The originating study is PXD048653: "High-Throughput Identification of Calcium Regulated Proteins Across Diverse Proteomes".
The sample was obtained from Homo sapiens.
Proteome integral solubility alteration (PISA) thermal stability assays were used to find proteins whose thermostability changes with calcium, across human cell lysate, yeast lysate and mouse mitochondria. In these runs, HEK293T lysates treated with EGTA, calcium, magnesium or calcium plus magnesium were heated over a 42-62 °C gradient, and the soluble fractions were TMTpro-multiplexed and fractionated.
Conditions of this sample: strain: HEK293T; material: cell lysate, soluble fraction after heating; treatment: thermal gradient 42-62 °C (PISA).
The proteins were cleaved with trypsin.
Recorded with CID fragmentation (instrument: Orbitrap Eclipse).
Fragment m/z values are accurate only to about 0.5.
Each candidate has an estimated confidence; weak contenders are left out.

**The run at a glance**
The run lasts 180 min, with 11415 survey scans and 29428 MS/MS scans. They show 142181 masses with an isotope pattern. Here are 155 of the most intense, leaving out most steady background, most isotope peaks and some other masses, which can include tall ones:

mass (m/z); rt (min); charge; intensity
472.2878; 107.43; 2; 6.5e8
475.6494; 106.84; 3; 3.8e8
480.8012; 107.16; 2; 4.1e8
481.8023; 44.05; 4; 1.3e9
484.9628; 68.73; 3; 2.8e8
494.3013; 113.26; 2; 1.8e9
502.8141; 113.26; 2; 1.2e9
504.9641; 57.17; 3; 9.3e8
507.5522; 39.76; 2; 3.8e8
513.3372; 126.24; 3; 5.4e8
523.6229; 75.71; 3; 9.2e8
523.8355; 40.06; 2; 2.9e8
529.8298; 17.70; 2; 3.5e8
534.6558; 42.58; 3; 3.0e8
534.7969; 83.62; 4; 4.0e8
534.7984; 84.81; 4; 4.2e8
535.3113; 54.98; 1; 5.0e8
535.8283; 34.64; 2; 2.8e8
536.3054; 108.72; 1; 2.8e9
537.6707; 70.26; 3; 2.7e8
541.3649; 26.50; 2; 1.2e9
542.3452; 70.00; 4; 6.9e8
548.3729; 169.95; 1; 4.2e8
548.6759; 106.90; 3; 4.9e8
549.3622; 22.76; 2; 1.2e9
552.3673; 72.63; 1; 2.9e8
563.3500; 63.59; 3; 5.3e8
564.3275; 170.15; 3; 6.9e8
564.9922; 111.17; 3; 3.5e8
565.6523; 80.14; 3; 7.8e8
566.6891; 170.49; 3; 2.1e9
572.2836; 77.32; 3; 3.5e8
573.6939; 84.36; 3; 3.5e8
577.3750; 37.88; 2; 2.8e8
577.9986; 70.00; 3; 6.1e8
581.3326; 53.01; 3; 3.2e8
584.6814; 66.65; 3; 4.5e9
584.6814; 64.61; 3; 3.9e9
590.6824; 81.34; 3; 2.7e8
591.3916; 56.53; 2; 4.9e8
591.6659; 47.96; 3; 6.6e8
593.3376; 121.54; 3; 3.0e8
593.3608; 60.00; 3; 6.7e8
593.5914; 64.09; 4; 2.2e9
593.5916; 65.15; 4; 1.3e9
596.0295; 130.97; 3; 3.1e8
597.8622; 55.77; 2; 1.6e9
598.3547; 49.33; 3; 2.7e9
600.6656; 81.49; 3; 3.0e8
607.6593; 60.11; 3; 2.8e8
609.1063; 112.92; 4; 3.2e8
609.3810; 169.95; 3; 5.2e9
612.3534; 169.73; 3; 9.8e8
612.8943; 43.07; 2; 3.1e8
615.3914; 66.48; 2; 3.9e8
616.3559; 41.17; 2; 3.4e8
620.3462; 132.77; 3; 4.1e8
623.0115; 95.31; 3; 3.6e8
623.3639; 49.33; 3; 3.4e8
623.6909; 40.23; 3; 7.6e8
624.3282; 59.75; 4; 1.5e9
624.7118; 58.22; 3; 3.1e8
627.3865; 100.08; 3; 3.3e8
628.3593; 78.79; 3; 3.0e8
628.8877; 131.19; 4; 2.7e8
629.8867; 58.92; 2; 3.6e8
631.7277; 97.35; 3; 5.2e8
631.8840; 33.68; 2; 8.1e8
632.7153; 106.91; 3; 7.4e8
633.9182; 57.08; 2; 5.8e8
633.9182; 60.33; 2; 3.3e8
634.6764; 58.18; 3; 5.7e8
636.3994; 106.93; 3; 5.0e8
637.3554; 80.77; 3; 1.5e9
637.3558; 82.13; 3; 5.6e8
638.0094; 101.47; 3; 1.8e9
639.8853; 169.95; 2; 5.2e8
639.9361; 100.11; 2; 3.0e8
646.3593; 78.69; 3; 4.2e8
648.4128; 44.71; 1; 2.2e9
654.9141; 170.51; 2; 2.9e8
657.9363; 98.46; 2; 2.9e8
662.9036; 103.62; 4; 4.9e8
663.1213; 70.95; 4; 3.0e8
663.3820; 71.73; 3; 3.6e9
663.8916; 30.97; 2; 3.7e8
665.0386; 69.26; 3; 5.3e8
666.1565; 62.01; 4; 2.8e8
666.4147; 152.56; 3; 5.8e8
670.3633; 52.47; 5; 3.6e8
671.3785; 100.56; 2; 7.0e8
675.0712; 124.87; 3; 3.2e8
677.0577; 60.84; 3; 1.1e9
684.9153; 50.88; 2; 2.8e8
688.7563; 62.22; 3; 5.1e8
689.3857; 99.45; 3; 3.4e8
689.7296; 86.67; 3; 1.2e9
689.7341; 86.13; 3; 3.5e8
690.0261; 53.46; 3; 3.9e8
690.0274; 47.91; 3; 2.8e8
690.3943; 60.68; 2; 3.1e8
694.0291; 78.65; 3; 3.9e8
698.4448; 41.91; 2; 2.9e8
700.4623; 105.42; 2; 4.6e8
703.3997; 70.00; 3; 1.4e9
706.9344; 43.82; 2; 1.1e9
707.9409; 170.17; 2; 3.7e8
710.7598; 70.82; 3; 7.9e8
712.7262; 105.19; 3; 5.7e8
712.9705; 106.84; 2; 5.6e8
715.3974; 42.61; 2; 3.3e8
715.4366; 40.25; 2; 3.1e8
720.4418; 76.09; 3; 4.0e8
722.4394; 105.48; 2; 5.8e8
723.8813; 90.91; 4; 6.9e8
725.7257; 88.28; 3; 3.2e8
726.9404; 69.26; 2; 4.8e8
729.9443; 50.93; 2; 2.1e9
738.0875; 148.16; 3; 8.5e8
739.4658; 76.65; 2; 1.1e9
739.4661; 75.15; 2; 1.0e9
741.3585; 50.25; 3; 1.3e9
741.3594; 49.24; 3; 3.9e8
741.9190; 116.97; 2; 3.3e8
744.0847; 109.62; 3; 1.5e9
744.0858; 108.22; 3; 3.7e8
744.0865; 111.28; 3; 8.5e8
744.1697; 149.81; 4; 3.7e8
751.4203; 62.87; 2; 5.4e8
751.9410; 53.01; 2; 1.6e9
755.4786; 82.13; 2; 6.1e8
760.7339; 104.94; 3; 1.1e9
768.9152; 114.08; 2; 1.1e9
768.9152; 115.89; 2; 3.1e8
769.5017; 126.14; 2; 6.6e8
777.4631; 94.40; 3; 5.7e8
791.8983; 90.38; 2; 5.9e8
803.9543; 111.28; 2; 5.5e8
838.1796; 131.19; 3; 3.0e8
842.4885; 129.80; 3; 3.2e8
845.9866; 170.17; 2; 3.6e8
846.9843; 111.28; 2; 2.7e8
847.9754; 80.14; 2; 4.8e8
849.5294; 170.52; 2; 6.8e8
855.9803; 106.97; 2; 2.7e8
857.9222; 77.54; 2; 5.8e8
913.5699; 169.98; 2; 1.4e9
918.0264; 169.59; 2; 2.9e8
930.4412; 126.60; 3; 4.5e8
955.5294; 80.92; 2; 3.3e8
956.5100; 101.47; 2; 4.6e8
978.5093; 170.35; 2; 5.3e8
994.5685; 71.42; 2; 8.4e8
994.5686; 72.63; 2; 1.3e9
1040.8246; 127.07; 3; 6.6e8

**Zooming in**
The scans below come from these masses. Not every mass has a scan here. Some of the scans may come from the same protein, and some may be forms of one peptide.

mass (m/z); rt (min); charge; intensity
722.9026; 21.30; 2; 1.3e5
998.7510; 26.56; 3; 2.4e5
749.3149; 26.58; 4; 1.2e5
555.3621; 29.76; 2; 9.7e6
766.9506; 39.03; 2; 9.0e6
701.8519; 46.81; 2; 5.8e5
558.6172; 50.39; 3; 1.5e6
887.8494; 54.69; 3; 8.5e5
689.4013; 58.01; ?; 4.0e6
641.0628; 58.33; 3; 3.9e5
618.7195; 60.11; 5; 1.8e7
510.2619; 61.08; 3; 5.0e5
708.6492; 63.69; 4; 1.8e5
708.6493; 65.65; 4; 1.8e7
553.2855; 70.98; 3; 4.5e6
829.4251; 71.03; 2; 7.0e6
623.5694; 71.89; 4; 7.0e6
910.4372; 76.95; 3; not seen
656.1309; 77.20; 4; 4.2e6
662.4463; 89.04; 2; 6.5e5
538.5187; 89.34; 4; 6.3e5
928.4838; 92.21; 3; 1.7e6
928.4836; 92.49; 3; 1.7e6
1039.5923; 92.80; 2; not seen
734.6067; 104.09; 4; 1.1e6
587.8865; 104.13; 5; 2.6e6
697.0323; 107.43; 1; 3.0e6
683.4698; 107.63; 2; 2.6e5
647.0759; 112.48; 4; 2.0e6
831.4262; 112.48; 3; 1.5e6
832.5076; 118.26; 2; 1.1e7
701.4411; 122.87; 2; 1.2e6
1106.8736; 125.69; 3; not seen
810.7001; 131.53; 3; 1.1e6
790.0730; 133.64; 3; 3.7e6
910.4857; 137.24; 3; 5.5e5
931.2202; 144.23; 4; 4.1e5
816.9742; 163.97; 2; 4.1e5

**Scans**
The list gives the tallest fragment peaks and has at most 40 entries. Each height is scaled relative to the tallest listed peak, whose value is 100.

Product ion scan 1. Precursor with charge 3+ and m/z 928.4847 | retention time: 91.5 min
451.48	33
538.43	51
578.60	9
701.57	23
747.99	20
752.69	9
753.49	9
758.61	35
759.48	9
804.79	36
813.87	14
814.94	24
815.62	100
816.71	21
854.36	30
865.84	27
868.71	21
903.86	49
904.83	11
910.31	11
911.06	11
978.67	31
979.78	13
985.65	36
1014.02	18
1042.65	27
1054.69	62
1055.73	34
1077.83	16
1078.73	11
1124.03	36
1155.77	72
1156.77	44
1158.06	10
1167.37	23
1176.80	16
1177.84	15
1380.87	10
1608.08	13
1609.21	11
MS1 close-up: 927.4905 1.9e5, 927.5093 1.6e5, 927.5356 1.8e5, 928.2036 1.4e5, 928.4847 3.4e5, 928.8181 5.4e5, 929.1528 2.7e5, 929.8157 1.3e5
Leading candidate: (tmtpro)-SGC(cam)QMSVTPQGGIVVYGGYSK(tmtpro) (prob. 99%)
Source protein: Kelch domain-containing protein 4 (KLHDC4, Q8TBB5)
Peak labels:
y1	451.48
y2	538.43
y3	701.57
y4	758.61
y5	815.62
y6	978.67
y7	1077.83
y8	1176.80
y13++	814.94
y14++	865.84
b7	1054.69
b8	1155.77
b8++	578.60
b10	1380.87
b12++	747.99
b13	1608.08
b13++	804.79
b14++	854.36
b15++	903.86
b19++	1124.03
b20++	1167.37
y4 iso1	759.48
y5 iso1	816.71
y6 iso1	979.78
b7 iso1	1055.73
y7 iso1	1078.73
b8 iso1	1156.77
b13 iso1	1609.21

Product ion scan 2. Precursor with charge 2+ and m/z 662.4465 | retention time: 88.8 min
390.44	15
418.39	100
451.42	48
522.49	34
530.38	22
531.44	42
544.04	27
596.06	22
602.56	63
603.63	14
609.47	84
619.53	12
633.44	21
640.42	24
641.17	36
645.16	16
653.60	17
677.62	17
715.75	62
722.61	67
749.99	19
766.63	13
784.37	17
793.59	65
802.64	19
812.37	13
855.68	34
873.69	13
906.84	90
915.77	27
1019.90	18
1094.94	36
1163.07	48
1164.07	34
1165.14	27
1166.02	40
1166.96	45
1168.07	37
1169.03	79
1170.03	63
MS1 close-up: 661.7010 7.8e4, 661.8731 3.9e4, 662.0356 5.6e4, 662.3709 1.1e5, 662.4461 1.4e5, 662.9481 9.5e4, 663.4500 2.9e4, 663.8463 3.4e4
Leading candidate: (tmtpro)-LLALSAK(tmtpro) (prob. 99%)
Source protein: Fanconi anemia core complex-associated protein 100 (FAAP100, Q0VG06)
Peak labels:
y1	451.42
y2	522.49
y3	609.47
y4	722.61
y5	793.59
y6	906.84
b1	418.39
b2	531.44
b3	602.56
b4	715.75
b5	802.64
b6	873.69
b6-H2O	855.68
a1	390.44
precursor-H2O++	653.60
b3 iso1	603.63

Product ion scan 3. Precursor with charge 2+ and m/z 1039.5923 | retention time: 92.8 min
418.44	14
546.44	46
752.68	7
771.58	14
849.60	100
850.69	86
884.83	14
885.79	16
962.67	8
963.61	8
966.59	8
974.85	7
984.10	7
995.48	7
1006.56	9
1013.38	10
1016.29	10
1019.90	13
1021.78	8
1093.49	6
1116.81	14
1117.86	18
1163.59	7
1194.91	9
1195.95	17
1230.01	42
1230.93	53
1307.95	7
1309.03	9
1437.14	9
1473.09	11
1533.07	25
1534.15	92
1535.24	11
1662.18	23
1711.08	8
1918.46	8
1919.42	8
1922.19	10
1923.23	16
Leading candidate: (tmtpro)-LQPQITMIPPSAQPPR (prob. 99%)
Source protein: Eukaryotic translation initiation factor 4 gamma 2 (EIF4G2, P78344)
Peak labels:
y7	752.68
y8	849.60
y9	962.67
y10	1093.49
y11	1194.91
y12	1307.95
y14	1533.07
b1	418.44
b2	546.44
b4	771.58
b5	884.83
b7	1116.81
b8	1230.01
b9-H2O	1309.03

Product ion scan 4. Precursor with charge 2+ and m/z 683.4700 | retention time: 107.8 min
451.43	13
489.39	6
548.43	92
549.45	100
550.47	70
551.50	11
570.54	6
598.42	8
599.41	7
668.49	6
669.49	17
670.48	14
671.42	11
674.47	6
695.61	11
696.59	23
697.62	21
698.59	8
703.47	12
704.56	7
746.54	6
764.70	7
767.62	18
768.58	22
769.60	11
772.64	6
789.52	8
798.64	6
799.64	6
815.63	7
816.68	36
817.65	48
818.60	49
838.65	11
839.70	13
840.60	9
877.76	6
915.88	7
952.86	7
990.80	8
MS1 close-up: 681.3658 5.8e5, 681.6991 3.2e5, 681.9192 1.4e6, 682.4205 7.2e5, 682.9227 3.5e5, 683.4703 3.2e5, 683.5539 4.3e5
Leading candidate: (tmtpro)-AILTLVK(tmtpro) (prob. 99%)
Source protein: Thioredoxin domain-containing protein 16 (TXNDC16, Q9P2K2)
Peak labels:
y1	451.43
y4	764.70
y5	877.76
y6	990.80
b2	489.39
b4	703.47
b5	816.68
y4-H2O	746.54
b5-H2O	798.64
precursor-H2O++	674.47

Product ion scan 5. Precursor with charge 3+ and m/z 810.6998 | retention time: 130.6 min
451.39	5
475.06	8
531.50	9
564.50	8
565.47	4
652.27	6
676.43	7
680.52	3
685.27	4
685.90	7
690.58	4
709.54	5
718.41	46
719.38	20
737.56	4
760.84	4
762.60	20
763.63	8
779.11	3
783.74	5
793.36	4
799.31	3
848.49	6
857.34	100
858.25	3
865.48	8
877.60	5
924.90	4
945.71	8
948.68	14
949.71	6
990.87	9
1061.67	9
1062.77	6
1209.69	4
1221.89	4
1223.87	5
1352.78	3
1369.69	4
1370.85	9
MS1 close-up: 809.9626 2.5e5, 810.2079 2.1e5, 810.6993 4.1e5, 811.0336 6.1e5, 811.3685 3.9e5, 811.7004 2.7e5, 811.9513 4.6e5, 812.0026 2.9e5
Leading candidate: (tmtpro)-TDLGAWLC(cam)DDNFPDDESR (prob. 90%)
Source protein: E3 ubiquitin-protein ligase HECTD1 (HECTD1, Q9ULT8)
Peak labels:
y6	718.41
y7	865.48
y10	1209.69
y11	1369.69
y11++	685.27
b5	762.60
b6	948.68
b6++	475.06
b7	1061.67
b7++	531.50
b12++	857.34
y11-H2O++	676.43
y6 iso1	719.38
b5 iso1	763.63
b6 iso1	949.71
b7 iso1	1062.77

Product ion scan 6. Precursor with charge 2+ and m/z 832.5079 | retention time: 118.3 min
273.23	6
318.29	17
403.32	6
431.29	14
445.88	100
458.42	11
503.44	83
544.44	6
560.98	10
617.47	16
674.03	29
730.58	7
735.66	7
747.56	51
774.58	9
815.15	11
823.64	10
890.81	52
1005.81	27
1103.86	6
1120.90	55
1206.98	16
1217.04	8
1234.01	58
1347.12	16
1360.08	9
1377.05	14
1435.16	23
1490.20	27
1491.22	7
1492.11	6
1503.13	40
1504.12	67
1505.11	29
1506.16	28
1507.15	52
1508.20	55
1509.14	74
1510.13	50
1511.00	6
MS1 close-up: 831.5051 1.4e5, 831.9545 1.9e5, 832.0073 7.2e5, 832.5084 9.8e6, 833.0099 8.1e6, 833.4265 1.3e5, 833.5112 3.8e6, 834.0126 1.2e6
Leading candidate: GLFIIDDK(tmtpro)GILR (prob. 99%)
Source protein: Peroxiredoxin-1 (PRDX1, Q06830) (or a close relative)
Peak labels:
y4	458.42
y5	890.81
y6	1005.81
y6++	503.44
y7	1120.90
y7++	560.98
y8	1234.01
y8++	617.47
y9	1347.12
y9++	674.03
y10++	747.56
b3	318.29
b4	431.29
b5	544.44
b7	774.58
b8	1206.98
b10	1377.05
b11	1490.20
y7-NH3	1103.86
y8-NH3	1217.04
b10-NH3	1360.08
a4	403.32
precursor-H2O++	823.64
b11 iso1	1491.22

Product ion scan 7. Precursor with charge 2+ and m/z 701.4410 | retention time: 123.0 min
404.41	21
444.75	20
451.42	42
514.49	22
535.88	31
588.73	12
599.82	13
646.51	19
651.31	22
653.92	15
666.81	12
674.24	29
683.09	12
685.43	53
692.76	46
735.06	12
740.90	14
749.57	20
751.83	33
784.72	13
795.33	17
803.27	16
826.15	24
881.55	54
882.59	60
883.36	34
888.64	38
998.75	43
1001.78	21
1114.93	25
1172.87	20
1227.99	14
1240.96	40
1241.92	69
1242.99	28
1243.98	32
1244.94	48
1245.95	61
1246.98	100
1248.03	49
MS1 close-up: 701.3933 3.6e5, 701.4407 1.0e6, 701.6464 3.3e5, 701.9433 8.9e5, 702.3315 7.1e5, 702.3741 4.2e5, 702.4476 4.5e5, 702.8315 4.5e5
Leading candidate: (tmtpro)-VNQLELILR (prob. 90%)
Source protein: Signal-induced proliferation-associated 1-like protein 2 (SIPA1L2, Q9P2F8)
Peak labels:
y4	514.49
y8	998.75
b1	404.41
b3	646.51
b5	888.64
b6	1001.78
b7	1114.93
b8	1227.99
precursor-H2O++	692.76

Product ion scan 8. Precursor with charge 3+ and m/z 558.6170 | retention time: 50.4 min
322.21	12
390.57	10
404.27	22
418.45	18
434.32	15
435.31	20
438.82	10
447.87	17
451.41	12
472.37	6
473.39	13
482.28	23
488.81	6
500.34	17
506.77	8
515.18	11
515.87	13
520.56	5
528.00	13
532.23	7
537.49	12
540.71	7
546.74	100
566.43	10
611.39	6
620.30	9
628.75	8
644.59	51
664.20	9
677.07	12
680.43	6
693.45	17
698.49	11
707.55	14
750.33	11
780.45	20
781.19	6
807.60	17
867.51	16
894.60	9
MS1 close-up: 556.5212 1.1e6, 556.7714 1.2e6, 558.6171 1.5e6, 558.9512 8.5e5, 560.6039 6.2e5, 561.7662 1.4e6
Leading candidate: (tmtpro)-LPEYSSEEIM(ox)R (prob. 99%)
Source protein: E3 ubiquitin-protein ligase HECTD1 (HECTD1, Q9ULT8)
Peak labels:
y2	322.21
y3	435.31
y5	693.45
y6	780.45
y7	867.51
y7++	434.32
y8++	515.87
y10++	628.75
b1	418.45
b3	644.59
b4	807.60
b5	894.60
b5++	447.87
b9++	677.07
b5-H2O++	438.82
b7-H2O++	546.74
b8-H2O++	611.39

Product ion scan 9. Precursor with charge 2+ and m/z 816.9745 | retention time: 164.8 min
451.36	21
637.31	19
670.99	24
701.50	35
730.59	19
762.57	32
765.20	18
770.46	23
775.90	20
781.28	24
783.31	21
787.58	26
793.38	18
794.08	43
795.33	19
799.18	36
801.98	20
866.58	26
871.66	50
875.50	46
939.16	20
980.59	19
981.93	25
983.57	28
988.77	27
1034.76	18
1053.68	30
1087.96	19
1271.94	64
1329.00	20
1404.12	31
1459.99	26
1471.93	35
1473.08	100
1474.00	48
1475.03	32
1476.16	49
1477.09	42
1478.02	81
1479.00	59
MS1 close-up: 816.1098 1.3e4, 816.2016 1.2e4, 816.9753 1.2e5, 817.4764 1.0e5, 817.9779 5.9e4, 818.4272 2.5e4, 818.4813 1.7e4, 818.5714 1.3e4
Leading candidate: (tmtpro)-GPVSLLSLWSNR (prob. 90%)
Source protein: Integrator complex subunit 13 (INTS13, Q9NVM9)
Peak labels:
y6	762.57
y7	875.50
y8	988.77
y11	1271.94
b6	871.66
b8-H2O	1053.68
a5	730.59

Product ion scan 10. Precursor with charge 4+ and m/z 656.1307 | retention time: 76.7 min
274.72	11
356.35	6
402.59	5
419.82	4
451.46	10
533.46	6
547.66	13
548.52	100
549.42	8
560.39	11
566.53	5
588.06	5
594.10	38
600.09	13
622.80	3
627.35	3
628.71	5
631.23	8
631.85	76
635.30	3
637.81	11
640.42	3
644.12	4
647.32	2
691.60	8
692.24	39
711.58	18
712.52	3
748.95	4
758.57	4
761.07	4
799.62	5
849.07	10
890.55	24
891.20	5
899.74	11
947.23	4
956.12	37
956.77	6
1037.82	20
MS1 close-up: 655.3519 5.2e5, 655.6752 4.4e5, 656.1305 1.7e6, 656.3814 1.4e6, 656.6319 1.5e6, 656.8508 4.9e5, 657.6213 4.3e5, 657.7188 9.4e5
Leading candidate: (tmtpro)-TK(tmtpro)PPEGYDTVTLYPK(tmtpro) (prob. 99%)
Source protein: PDZ and LIM domain protein 3 (PDLIM3, Q53GG5)
Peak labels:
y1	451.46
y2	548.52
y2++	274.72
y3	711.58
y3++	356.35
b7++	691.60
b8++	748.95
b9++	799.62
b10++	849.07
b11++	899.74
b12++	956.12
b13++	1037.82
b11-H2O++	890.55
b12-H2O++	947.23
y2 iso1	549.42
y3 iso1	712.52

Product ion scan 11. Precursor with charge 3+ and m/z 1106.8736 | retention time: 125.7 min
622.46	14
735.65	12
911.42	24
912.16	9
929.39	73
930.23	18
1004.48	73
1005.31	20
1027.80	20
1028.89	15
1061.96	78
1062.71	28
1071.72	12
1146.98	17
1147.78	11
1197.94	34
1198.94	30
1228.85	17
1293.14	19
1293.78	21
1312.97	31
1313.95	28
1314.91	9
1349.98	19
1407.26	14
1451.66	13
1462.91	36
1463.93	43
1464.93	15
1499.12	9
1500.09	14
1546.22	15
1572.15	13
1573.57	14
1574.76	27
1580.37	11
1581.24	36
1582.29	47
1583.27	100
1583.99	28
Leading candidate: (tmtpro)-NGYGFVEFEDSRDADDAVYELNGK(tmtpro) (prob. 90%)
Source protein: Serine/arginine-rich splicing factor 6 (SRSF6, Q13247)
Peak labels:
y4	735.65
y6	1027.80
y8	1197.94
y9	1312.97
y11	1499.12
y14++	929.39
b7	1071.72
b10	1462.91
b13++	911.42
b16++	1061.96
b18++	1146.98
y3 or b3-NH3	622.46
y6 iso1	1028.89
y8 iso1	1198.94
y9 iso1	1313.95

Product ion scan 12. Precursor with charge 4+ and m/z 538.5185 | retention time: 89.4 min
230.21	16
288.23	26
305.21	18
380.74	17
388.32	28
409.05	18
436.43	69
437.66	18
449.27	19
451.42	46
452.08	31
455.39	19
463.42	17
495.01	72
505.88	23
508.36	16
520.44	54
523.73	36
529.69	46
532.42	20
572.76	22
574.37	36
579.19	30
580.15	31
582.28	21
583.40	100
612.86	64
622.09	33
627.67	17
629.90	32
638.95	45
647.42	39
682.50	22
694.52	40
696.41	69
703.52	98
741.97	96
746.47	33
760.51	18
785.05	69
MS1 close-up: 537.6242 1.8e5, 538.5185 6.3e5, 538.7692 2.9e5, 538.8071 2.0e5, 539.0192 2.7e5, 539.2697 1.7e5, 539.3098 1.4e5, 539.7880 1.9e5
Leading candidate: (tmtpro)-MFYEEHLHLDDEIR (prob. 99%)
Source protein: Acireductone dioxygenase (ADI1, Q9BV57)
Peak labels:
y2	288.23
y4	532.42
y5	647.42
y6	760.51
y6++	380.74
y7++	449.27
y8++	505.88
y9++	574.37
y10++	638.95
y11++	703.52
y12++	785.05
y12+++	523.73
y13+++	572.76
b1	436.43
b2	583.40
b3	746.47
b8++	696.41
b11+++	579.19

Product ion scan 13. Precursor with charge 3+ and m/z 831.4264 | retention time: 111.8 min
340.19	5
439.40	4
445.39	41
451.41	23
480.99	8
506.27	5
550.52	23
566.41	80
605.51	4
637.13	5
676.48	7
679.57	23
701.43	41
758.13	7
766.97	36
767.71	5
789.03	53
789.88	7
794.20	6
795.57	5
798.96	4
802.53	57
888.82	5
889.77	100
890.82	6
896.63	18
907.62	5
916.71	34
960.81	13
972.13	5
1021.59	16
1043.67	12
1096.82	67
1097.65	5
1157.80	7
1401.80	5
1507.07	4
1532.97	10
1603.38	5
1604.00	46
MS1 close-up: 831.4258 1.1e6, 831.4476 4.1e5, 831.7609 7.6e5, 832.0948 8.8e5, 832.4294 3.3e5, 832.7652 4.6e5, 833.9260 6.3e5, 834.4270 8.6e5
Leading candidate: (tmtpro)-ANDAGYFNDEMAPIEVK(tmtpro) (prob. 99%)
Source protein: 3-ketoacyl-CoA thiolase, mitochondrial (ACAA2, P42765)
Peak labels:
y1	451.41
y2	550.52
y3	679.57
y5	889.77
y5++	445.39
y6	960.81
y6++	480.99
y11++	798.96
b3	605.51
b4	676.48
b6	896.63
b7	1043.67
b8	1157.80
b9++	637.13
b10	1401.80
b10++	701.43
b11	1532.97
b11++	766.97
b12	1604.00
b12++	802.53
b14++	907.62
b15++	972.13
b16++	1021.59
b11-H2O++	758.13
y5 iso1	890.82

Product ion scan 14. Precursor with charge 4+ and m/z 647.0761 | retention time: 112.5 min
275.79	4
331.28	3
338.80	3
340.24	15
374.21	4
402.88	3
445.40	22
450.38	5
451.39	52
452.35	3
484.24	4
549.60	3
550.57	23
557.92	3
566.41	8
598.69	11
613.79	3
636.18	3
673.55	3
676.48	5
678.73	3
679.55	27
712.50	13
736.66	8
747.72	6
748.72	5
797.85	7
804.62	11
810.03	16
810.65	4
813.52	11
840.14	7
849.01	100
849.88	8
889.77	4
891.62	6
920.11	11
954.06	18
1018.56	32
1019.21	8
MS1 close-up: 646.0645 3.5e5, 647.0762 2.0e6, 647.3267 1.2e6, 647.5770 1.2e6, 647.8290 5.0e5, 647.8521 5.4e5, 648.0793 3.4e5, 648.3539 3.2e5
Relative to scan 13, the neutral mass is about 93.02 Da heavier. The two peak together, so the shorter may have broken off the longer in the ion source. Recurring here: that scan's y1, y2, y5 and y5++. Shifted by that mass, divided by the ion's charge: that scan's b11++ to 813.52 (b12++ here), b12++ to 849.01 (b13++ here), b14++ to 954.06 (b15++ here), b15++ to 1018.56 (b16++ here).
Leading candidate: (tmtpro)-AANDAGYFNDEMAPIEVK(tmtpro) + a sodium ion in place of a proton (+21.982 Da) (site open) (prob. 90%)
Source protein: 3-ketoacyl-CoA thiolase, mitochondrial (ACAA2, P42765)
Peak labels:
y1	451.39
y2	550.57
y2++	275.79
y3++	340.24
y5	889.77
y5++	445.40
y10++	736.66
y11++	810.03
y12++	891.62
y13++	920.11
b4	676.48
b6	804.62
b12++	813.52
b13++	849.01
b15++	954.06
b16++	1018.56
b13-H2O++	840.14
y3 or y9++	679.55
y1 iso1	452.35

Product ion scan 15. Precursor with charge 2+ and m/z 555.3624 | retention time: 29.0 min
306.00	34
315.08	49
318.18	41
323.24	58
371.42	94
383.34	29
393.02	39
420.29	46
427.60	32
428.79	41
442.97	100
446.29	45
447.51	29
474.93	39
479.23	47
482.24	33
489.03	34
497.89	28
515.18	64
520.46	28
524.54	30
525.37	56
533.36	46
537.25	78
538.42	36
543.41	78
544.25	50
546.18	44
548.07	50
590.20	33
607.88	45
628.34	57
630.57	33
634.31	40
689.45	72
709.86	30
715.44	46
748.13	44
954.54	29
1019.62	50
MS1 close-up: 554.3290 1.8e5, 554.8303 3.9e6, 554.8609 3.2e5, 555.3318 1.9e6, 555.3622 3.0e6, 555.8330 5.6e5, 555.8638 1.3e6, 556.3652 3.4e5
Leading candidate: no peptide assigned

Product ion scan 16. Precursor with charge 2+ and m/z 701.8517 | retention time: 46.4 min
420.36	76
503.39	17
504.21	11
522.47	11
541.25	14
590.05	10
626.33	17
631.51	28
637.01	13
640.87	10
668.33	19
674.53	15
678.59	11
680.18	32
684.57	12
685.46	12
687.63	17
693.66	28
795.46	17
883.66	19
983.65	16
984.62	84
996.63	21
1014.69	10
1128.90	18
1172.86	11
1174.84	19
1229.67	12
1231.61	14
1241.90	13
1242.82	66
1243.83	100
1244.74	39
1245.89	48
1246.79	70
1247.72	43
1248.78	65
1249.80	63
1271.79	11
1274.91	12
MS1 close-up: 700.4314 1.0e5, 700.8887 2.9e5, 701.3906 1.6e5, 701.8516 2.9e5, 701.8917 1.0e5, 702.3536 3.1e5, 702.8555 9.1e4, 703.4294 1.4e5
Leading candidate: (tmtpro)-DFEVSMNTR (prob. 90%)
Source protein: Trimethylguanosine synthase (TGS1, Q96RS0)
Peak labels:
y8	983.65
b1	420.36
b4	795.46
y4-H2O	503.39
b3-H2O	678.59
a3	668.33

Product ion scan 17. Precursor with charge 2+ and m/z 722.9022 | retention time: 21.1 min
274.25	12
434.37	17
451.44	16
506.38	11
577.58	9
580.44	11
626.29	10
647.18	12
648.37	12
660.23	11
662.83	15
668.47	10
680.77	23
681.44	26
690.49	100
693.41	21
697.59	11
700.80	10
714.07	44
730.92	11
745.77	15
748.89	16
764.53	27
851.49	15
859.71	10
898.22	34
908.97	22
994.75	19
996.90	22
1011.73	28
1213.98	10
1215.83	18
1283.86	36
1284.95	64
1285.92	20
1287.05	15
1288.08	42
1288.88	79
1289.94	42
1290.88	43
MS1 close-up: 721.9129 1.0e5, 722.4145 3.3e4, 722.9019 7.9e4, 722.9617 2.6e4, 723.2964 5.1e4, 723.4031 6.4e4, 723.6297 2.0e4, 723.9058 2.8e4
Leading candidate: (tmtpro)-EC(cam)AVTEK(tmtpro) (prob. 95%)
Source protein: Follistatin-related protein 1 (FSTL1, Q12841)
Peak labels:
y1	451.44
y2	580.44
y3	681.44
y5	851.49
y6	1011.73
y6++	506.38
b1	434.37
b4	764.53
b3-NH3	648.37
precursor-H2O++	714.07

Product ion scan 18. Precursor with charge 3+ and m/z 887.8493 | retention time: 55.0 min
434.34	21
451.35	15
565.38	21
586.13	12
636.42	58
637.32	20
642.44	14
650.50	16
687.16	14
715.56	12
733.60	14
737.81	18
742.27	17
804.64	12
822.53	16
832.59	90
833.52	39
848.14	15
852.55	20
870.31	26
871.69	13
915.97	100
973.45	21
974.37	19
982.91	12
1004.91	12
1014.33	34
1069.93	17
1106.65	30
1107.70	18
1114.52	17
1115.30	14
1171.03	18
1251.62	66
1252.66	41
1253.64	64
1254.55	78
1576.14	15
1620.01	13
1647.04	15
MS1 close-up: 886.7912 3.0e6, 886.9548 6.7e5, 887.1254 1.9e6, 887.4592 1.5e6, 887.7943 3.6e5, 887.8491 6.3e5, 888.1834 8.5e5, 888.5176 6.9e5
Leading candidate: (tmtpro)-EMAPVPGTTTTTTSVK(tmtpro)K(tmtpro) (prob. 99%)
Source protein: E3 ubiquitin-protein ligase BRE1B (RNF40, O75150)
Peak labels:
y1	451.35
y3	982.91
y4	1069.93
y5	1171.03
y12++	915.97
b1	434.34
b2	565.38
b3	636.42
b4	733.60
b5	832.59
y14-H2O++	1004.91
b4-H2O	715.56
a5	804.64
y5++ or b9-H2O++	586.13
y7++ or b11-H2O++	687.16
b3 iso1	637.32
b5 iso1	833.52

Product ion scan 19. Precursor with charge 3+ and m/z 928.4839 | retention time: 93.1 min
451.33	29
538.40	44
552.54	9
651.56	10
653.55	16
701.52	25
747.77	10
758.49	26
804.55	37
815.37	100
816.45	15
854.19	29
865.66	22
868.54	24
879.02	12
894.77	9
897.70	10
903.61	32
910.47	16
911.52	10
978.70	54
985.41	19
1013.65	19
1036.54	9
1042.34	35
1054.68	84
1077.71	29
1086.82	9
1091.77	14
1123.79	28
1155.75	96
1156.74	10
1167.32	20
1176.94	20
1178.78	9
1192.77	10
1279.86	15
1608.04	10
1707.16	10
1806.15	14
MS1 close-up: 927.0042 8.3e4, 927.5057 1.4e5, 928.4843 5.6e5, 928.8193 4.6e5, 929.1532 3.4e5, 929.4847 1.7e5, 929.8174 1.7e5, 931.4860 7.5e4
The same precursor as scan 1, but 2 min later. The peaks in common include that scan's y1, y2, y3, y4, y6, y7, y8 and y14++.
Leading candidate: (tmtpro)-SGC(cam)QMSVTPQGGIVVYGGYSK(tmtpro) (prob. 99%)
Source protein: Kelch domain-containing protein 4 (KLHDC4, Q8TBB5)
Peak labels:
y1	451.33
y2	538.40
y3	701.52
y4	758.49
y6	978.70
y7	1077.71
y8	1176.94
y14++	865.66
b5	868.54
b7	1054.68
b8	1155.75
b13	1608.04
b13++	804.55
b14	1707.16
b14++	854.19
b15	1806.15
b15++	903.61
b16++	985.41
b17++	1013.65
b18++	1042.34
b19++	1123.79
b20++	1167.32
b7-H2O	1036.54
b15-H2O++	894.77
y13++ or y5	815.37
b8 iso1	1156.74

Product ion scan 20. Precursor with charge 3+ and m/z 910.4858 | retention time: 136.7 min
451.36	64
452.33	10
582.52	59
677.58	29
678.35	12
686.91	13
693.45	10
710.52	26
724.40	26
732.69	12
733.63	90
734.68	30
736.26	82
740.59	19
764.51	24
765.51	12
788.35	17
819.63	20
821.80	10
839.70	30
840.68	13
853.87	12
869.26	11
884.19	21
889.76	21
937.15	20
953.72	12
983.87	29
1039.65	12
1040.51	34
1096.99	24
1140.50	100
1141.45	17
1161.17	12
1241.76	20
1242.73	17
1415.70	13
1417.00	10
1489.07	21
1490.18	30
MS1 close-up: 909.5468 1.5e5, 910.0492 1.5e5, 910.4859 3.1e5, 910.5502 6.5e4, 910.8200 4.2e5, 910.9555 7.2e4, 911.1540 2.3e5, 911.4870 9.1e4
Leading candidate: (tmtpro)-EVTVPLEDTTVSDSLEQMK(tmtpro) (prob. 90%)
Source protein: Teashirt homolog 3 (TSHZ3, Q63HK5)
Peak labels:
y1	451.36
y2	582.52
y3	710.52
y4	839.70
y6	1039.65
y8	1241.76
b4	733.63
b11	1489.07
b14++	889.76
b18++	1140.50
y3-NH3	693.45
b11-H2O++	736.26
b15-H2O++	937.15
y1 iso1	452.33
b4 iso1	734.68
y4 iso1	840.68
y8 iso1	1242.73

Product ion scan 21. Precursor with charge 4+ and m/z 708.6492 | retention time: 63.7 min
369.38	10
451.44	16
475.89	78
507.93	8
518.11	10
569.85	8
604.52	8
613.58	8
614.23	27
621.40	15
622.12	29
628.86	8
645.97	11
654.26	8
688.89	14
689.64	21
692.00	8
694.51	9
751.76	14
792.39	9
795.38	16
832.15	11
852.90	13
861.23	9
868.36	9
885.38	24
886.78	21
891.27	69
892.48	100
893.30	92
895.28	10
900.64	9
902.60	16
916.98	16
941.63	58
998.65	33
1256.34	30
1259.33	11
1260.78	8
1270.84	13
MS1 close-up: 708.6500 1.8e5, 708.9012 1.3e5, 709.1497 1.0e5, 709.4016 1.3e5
Leading candidate: (tmtpro)-K(tmtpro)VYENYPTYDLTERK(tmtpro) (prob. 99%)
Source protein: Protein DEK (DEK, P35659)
Peak labels:
y1	451.44
y5++	475.89
y10++	795.38
y11++	852.90
y12++	916.98
y13++	998.65
b1++	369.38
b5++	622.12
b7++	751.76
b10++	941.63

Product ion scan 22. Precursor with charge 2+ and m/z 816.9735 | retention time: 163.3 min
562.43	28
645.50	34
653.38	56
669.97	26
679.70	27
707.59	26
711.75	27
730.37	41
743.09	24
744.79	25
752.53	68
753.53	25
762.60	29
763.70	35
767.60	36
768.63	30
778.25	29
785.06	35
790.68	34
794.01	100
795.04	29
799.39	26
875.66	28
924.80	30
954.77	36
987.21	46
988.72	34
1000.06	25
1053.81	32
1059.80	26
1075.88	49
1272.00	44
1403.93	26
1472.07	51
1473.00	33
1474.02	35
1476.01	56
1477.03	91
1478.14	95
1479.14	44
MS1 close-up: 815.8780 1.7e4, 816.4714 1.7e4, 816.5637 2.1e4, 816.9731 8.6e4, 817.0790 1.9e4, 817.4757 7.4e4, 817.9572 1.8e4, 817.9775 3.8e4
Same precursor as scan 9, but 2 min earlier. The peaks in common include scan 9's y6, y7, y8 and y11.
Leading candidate: (tmtpro)-GPVSLLSLWSNR (prob. 90%)
Source protein: Integrator complex subunit 13 (INTS13, Q9NVM9)
Peak labels:
y4	562.43
y6	762.60
y7	875.66
y8	988.72
y9	1075.88
y11	1272.00
b4	645.50
b8-H2O	1053.81

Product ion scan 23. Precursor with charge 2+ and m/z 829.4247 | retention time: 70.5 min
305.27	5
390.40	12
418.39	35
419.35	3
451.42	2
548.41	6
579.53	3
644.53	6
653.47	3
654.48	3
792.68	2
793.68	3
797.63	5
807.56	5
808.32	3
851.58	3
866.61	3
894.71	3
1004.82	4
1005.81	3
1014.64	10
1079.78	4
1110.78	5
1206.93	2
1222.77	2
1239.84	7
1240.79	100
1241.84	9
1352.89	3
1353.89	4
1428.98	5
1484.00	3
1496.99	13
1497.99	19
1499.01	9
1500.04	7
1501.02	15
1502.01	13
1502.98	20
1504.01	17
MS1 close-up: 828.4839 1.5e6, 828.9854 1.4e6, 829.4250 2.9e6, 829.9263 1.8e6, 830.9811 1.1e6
Against scan 8, this peptide measures about 15.99 Da lighter. Recurring here: that scan's b1, b3, b4 and b5. Moved by the same mass: scan 8's y7 to 851.58.
Leading candidate: (tmtpro)-LPEYSSEEIMR (prob. 99%)
Source protein: E3 ubiquitin-protein ligase HECTD1 (HECTD1, Q9ULT8)
Peak labels:
y4	548.41
y7	851.58
y8	1014.64
y10	1240.79
b1	418.39
b3	644.53
b4	807.56
b5	894.71
b7	1110.78
b8	1239.84
b9	1352.89
b10	1484.00
a1	390.40
a5	866.61
y10 iso1	1241.84

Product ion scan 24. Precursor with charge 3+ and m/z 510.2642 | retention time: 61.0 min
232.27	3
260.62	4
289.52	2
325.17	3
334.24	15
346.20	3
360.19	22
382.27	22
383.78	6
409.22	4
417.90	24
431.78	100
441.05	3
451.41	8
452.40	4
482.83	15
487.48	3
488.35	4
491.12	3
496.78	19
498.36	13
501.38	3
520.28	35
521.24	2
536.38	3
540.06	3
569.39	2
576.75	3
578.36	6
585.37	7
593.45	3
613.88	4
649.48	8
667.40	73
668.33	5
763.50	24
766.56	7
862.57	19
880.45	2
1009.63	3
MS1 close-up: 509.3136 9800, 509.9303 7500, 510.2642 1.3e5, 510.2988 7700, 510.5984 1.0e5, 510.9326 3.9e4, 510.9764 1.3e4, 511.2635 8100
Leading candidate: (tmtpro)-IC(cam)ANVFC(cam)GAGR (prob. 90%)
Source protein: Follistatin-related protein 1 (FSTL1, Q12841)
Peak labels:
y2	232.27
y4	360.19
y5	520.28
y5++	260.62
y6	667.40
y6++	334.24
y7	766.56
y7++	383.78
y8	880.45
b2	578.36
b3	649.48
b4	763.50
b4++	382.27
b5	862.57
b5++	431.78
b6	1009.63
b7++	585.37
b8++	613.88
y5 iso1	521.24
y6 iso1	668.33

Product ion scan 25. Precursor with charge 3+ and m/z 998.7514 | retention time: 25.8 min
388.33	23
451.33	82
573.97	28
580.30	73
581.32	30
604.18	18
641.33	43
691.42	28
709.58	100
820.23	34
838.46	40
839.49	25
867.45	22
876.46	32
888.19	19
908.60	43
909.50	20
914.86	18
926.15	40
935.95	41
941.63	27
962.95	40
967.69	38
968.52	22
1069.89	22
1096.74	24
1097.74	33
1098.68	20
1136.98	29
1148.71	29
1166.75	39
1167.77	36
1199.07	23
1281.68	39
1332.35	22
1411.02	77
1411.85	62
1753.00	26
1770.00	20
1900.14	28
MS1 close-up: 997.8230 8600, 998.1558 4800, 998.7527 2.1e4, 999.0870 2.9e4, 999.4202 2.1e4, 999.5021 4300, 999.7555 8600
Leading candidate: (tmtpro)-EESEEEEDEDDEEEEEEEK(tmtpro) (prob. 99%)
Source protein: Protein DEK (DEK, P35659)
Peak labels:
y1	451.33
y2	580.30
y3	709.58
y4	838.46
y5	967.69
y6	1096.74
y12++	914.86
b5	908.60
b7	1166.75
b8	1281.68
b12	1770.00
y3-H2O	691.42
b7-H2O	1148.71
b12-H2O++	876.46
b17-H2O++	1199.07
y2 iso1	581.32
y4 iso1	839.49
b5 iso1	909.50
y5 iso1	968.52
b7 iso1	1167.77

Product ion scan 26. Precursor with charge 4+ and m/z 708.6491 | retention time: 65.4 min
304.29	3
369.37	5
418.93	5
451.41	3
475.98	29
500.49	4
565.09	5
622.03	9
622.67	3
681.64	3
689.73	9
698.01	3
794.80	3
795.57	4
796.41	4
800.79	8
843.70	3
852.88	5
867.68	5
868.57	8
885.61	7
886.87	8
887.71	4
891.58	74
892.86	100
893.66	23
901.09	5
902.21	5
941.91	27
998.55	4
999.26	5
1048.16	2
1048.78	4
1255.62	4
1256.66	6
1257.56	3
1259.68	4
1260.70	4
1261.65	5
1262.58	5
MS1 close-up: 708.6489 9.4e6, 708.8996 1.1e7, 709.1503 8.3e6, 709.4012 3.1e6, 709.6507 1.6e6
The same precursor as scan 21, but 2 min later. The peaks in common include scan 21's b5++, b10++, y1, y5++ and y10++.
Leading candidate: (tmtpro)-K(tmtpro)VYENYPTYDLTERK(tmtpro) (prob. 99%)
Source protein: Protein DEK (DEK, P35659)
Peak labels:
y1	451.41
y2++	304.29
y5++	475.98
y10++	795.57
y14++	1048.16
b2++	418.93
b3++	500.49
b4++	565.09
b5++	622.03
b10++	941.91

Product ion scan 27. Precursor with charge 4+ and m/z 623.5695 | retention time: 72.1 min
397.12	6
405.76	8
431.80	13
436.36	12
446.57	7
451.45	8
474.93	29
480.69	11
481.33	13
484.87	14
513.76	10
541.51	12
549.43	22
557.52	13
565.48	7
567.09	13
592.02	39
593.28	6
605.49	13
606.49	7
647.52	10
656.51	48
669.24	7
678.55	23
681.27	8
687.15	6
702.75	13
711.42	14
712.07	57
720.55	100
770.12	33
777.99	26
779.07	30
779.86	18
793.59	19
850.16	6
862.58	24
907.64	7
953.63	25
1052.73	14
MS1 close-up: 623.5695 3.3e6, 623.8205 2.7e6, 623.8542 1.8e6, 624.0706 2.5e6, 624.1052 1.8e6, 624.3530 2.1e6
Leading candidate: (tmtpro)-MLEDC(cam)VQETIHEHNK(tmtpro) (prob. 99%)
Source protein: Integrator complex subunit 13 (INTS13, Q9NVM9)
Peak labels:
y1	451.45
y2	565.48
y3	702.75
y5++	484.87
y6++	541.51
y7++	592.02
y8++	656.51
y9++	720.55
y10++	770.12
y11++	850.16
y12++	907.64
b1	436.36
b2	549.43
b3	678.55
b4	793.59
b5	953.63
b6	1052.73
b14+++	681.27

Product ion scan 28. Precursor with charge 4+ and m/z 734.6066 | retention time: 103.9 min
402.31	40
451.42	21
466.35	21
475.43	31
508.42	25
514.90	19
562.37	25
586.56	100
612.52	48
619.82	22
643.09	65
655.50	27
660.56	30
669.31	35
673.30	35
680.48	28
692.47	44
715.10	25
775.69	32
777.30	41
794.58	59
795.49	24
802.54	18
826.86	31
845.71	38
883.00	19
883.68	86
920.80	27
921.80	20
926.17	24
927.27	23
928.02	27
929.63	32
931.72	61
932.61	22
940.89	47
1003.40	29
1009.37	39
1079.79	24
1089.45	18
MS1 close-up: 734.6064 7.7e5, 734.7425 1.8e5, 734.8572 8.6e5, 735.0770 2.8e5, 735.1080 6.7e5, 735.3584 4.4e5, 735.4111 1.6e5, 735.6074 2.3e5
Leading candidate: (tmtpro)-GIHFC(cam)HDLVSLC(cam)NFHNYDNLR (prob. 99%)
Source protein: Glutaminase kidney isoform, mitochondrial (GLS, O94925)
Peak labels:
y3	402.31
y5	680.48
y6	794.58
y7++	466.35
y12++	777.30
y13++	826.86
y14++	883.00
y15++	940.89
y16++	1009.37
y16+++	673.30
y17++	1089.45
y18+++	775.69
b2	475.43
b3	612.52
b7++	586.56
b8++	643.09
b9++	692.47
b13++	929.63
b14++	1003.40
b14+++	669.31
b15+++	715.10
b18+++	845.71
b13-H2O++	920.80
y7 or y15-H2O++	931.72
y6 iso1	795.49

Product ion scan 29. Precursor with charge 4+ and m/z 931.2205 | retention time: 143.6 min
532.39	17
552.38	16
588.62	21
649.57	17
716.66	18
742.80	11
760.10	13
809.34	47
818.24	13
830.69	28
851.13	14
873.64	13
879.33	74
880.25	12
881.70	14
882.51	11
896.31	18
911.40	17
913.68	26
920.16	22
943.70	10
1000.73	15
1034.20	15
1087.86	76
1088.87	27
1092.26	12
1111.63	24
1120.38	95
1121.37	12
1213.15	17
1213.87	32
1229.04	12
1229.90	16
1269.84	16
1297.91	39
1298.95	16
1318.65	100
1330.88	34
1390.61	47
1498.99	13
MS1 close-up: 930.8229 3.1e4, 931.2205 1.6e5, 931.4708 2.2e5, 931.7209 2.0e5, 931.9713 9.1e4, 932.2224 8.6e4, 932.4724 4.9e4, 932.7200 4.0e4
Leading candidate: (tmtpro)-IGIQNLGSPLWGDDIC(cam)C(cam)AENGGNSHSLTK(tmtpro) (prob. 99%)
Source protein: Isoform 2 of Elongator complex protein 4 (ELP4, Q96EB1-2) (or a close relative)
Peak labels:
y2	552.38
y12++	760.10
y14++	920.16
y16++	1034.20
y18++	1120.38
y19++	1213.15
y19+++	809.34
y20++	1269.84
y21+++	879.33
y23++	1390.61
b3	588.62
b4	716.66
b5	830.69
b6	943.70
b7	1000.73
b8	1087.86
b10	1297.91
b11++	742.80
b8 iso1	1088.87
b10 iso1	1298.95

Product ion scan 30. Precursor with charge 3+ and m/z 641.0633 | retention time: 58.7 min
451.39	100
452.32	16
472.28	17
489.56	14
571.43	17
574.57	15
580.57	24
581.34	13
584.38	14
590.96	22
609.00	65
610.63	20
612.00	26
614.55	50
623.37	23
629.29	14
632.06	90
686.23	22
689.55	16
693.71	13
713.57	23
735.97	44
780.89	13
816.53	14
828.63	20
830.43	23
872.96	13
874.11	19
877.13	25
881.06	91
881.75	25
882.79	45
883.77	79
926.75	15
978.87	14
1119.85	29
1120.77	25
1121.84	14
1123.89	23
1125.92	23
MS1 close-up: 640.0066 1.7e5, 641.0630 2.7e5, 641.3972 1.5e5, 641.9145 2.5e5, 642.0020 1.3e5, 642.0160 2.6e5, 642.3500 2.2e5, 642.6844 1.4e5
Leading candidate: no reliable match

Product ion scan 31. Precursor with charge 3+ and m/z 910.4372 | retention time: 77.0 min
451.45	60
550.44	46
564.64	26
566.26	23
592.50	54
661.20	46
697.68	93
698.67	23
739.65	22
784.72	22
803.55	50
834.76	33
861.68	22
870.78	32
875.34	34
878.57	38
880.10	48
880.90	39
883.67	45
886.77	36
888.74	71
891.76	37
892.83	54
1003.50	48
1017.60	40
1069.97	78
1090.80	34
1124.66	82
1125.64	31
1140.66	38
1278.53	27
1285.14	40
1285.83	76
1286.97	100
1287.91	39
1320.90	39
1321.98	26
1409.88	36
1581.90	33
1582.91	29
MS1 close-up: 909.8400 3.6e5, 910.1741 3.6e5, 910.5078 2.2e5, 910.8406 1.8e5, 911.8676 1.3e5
Leading candidate: (tmtpro)-TGEPC(cam)C(cam)DWVGDEGAGHFVK(tmtpro) (prob. 99%)
Source protein: 6-phosphogluconate dehydrogenase, decarboxylating (PGD, P52209)
Peak labels:
y1	451.45
y2	550.44
y3	697.68
y4	834.76
y5	891.76
y10	1320.90
y10++	661.20
y12++	803.55
y16++	1069.97
b3	592.50
b7	1124.66
b9	1409.88
b11	1581.90
b17++	1090.80
a3	564.64
y3 iso1	698.67
b7 iso1	1125.64
y10 iso1	1321.98
b11 iso1	1582.91

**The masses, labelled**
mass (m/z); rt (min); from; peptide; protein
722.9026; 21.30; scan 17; (tmtpro)-EC(cam)AVTEK(tmtpro); FSTL1
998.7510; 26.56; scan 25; (tmtpro)-EESEEEEDEDDEEEEEEEK(tmtpro); DEK
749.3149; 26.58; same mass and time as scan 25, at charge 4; (tmtpro)-EESEEEEDEDDEEEEEEEK(tmtpro); DEK
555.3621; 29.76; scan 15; unlabelled; -
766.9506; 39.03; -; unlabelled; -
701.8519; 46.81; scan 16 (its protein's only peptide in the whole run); (tmtpro)-DFEVSMNTR; TGS1 (rests on one peptide)
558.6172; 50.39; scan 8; (tmtpro)-LPEYSSEEIM(ox)R; HECTD1
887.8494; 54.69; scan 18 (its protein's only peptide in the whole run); (tmtpro)-EMAPVPGTTTTTTSVK(tmtpro)K(tmtpro); RNF40 (rests on one peptide)
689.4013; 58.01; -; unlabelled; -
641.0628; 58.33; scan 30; unlabelled; -
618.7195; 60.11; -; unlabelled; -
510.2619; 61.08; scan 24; (tmtpro)-IC(cam)ANVFC(cam)GAGR; FSTL1
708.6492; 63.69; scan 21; (tmtpro)-K(tmtpro)VYENYPTYDLTERK(tmtpro); DEK
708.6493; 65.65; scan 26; (tmtpro)-K(tmtpro)VYENYPTYDLTERK(tmtpro); DEK
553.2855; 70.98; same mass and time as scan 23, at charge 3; (tmtpro)-LPEYSSEEIMR; HECTD1
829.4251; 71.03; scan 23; (tmtpro)-LPEYSSEEIMR; HECTD1
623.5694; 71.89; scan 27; (tmtpro)-MLEDC(cam)VQETIHEHNK(tmtpro); INTS13
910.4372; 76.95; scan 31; (tmtpro)-TGEPC(cam)C(cam)DWVGDEGAGHFVK(tmtpro); PGD
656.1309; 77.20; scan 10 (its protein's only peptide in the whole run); (tmtpro)-TK(tmtpro)PPEGYDTVTLYPK(tmtpro); PDLIM3 (rests on one peptide)
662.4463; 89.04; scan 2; (tmtpro)-LLALSAK(tmtpro); FAAP100
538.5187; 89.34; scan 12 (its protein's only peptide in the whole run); (tmtpro)-MFYEEHLHLDDEIR; ADI1 (rests on one peptide)
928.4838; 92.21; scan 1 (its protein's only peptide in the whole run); (tmtpro)-SGC(cam)QMSVTPQGGIVVYGGYSK(tmtpro); KLHDC4 (rests on one peptide)
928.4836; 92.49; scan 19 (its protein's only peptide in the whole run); (tmtpro)-SGC(cam)QMSVTPQGGIVVYGGYSK(tmtpro); KLHDC4 (rests on one peptide)
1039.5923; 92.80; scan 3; (tmtpro)-LQPQITMIPPSAQPPR; EIF4G2
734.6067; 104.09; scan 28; (tmtpro)-GIHFC(cam)HDLVSLC(cam)NFHNYDNLR; GLS
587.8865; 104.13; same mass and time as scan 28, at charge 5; (tmtpro)-GIHFC(cam)HDLVSLC(cam)NFHNYDNLR; GLS
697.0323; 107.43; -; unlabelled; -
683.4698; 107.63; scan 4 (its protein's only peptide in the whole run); (tmtpro)-AILTLVK(tmtpro); TXNDC16 (rests on one peptide)
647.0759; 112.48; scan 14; (tmtpro)-AANDAGYFNDEMAPIEVK(tmtpro) and a sodium ion in place of a proton (+21.982 Da), position not fixed by the fragments; ACAA2
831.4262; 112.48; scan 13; (tmtpro)-ANDAGYFNDEMAPIEVK(tmtpro); ACAA2
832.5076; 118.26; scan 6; GLFIIDDK(tmtpro)GILR; PRDX1 (or a close relative)
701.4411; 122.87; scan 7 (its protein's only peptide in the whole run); (tmtpro)-VNQLELILR; SIPA1L2 (rests on one peptide)
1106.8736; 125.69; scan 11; (tmtpro)-NGYGFVEFEDSRDADDAVYELNGK(tmtpro); SRSF6
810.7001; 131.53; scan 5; (tmtpro)-TDLGAWLC(cam)DDNFPDDESR; HECTD1
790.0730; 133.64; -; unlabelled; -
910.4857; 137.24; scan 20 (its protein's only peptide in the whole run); (tmtpro)-EVTVPLEDTTVSDSLEQMK(tmtpro); TSHZ3 (rests on one peptide)
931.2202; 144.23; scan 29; (tmtpro)-IGIQNLGSPLWGDDIC(cam)C(cam)AENGGNSHSLTK(tmtpro); ELP4 (or a close relative)
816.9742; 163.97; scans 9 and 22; (tmtpro)-GPVSLLSLWSNR; INTS13

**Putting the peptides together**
- Scans 5, 8 and 23: 2 peptides of E3 ubiquitin-protein ligase HECTD1 (HECTD1, Q9ULT8). These scans cover residues 2188-2205 and 2585-2595 of its 2610 residues.
- Scans 9, 22 and 27: 2 peptides of Integrator complex subunit 13 (INTS13, Q9NVM9). These scans cover residues 174-188 and 649-660 of its 706 residues.
- Scans 13 and 14: 2 peptides of 3-ketoacyl-CoA thiolase, mitochondrial (ACAA2, P42765). These scans cover residues 192-209 of its 397 residues.
- Scans 17 and 24: 2 peptides of Follistatin-related protein 1 (FSTL1, Q12841). These scans cover residues 30-47 of its 308 residues.
- Scans 21, 25 and 26: 2 peptides of Protein DEK (DEK, P35659). These scans cover residues 30-48 and 349-363 of its 375 residues.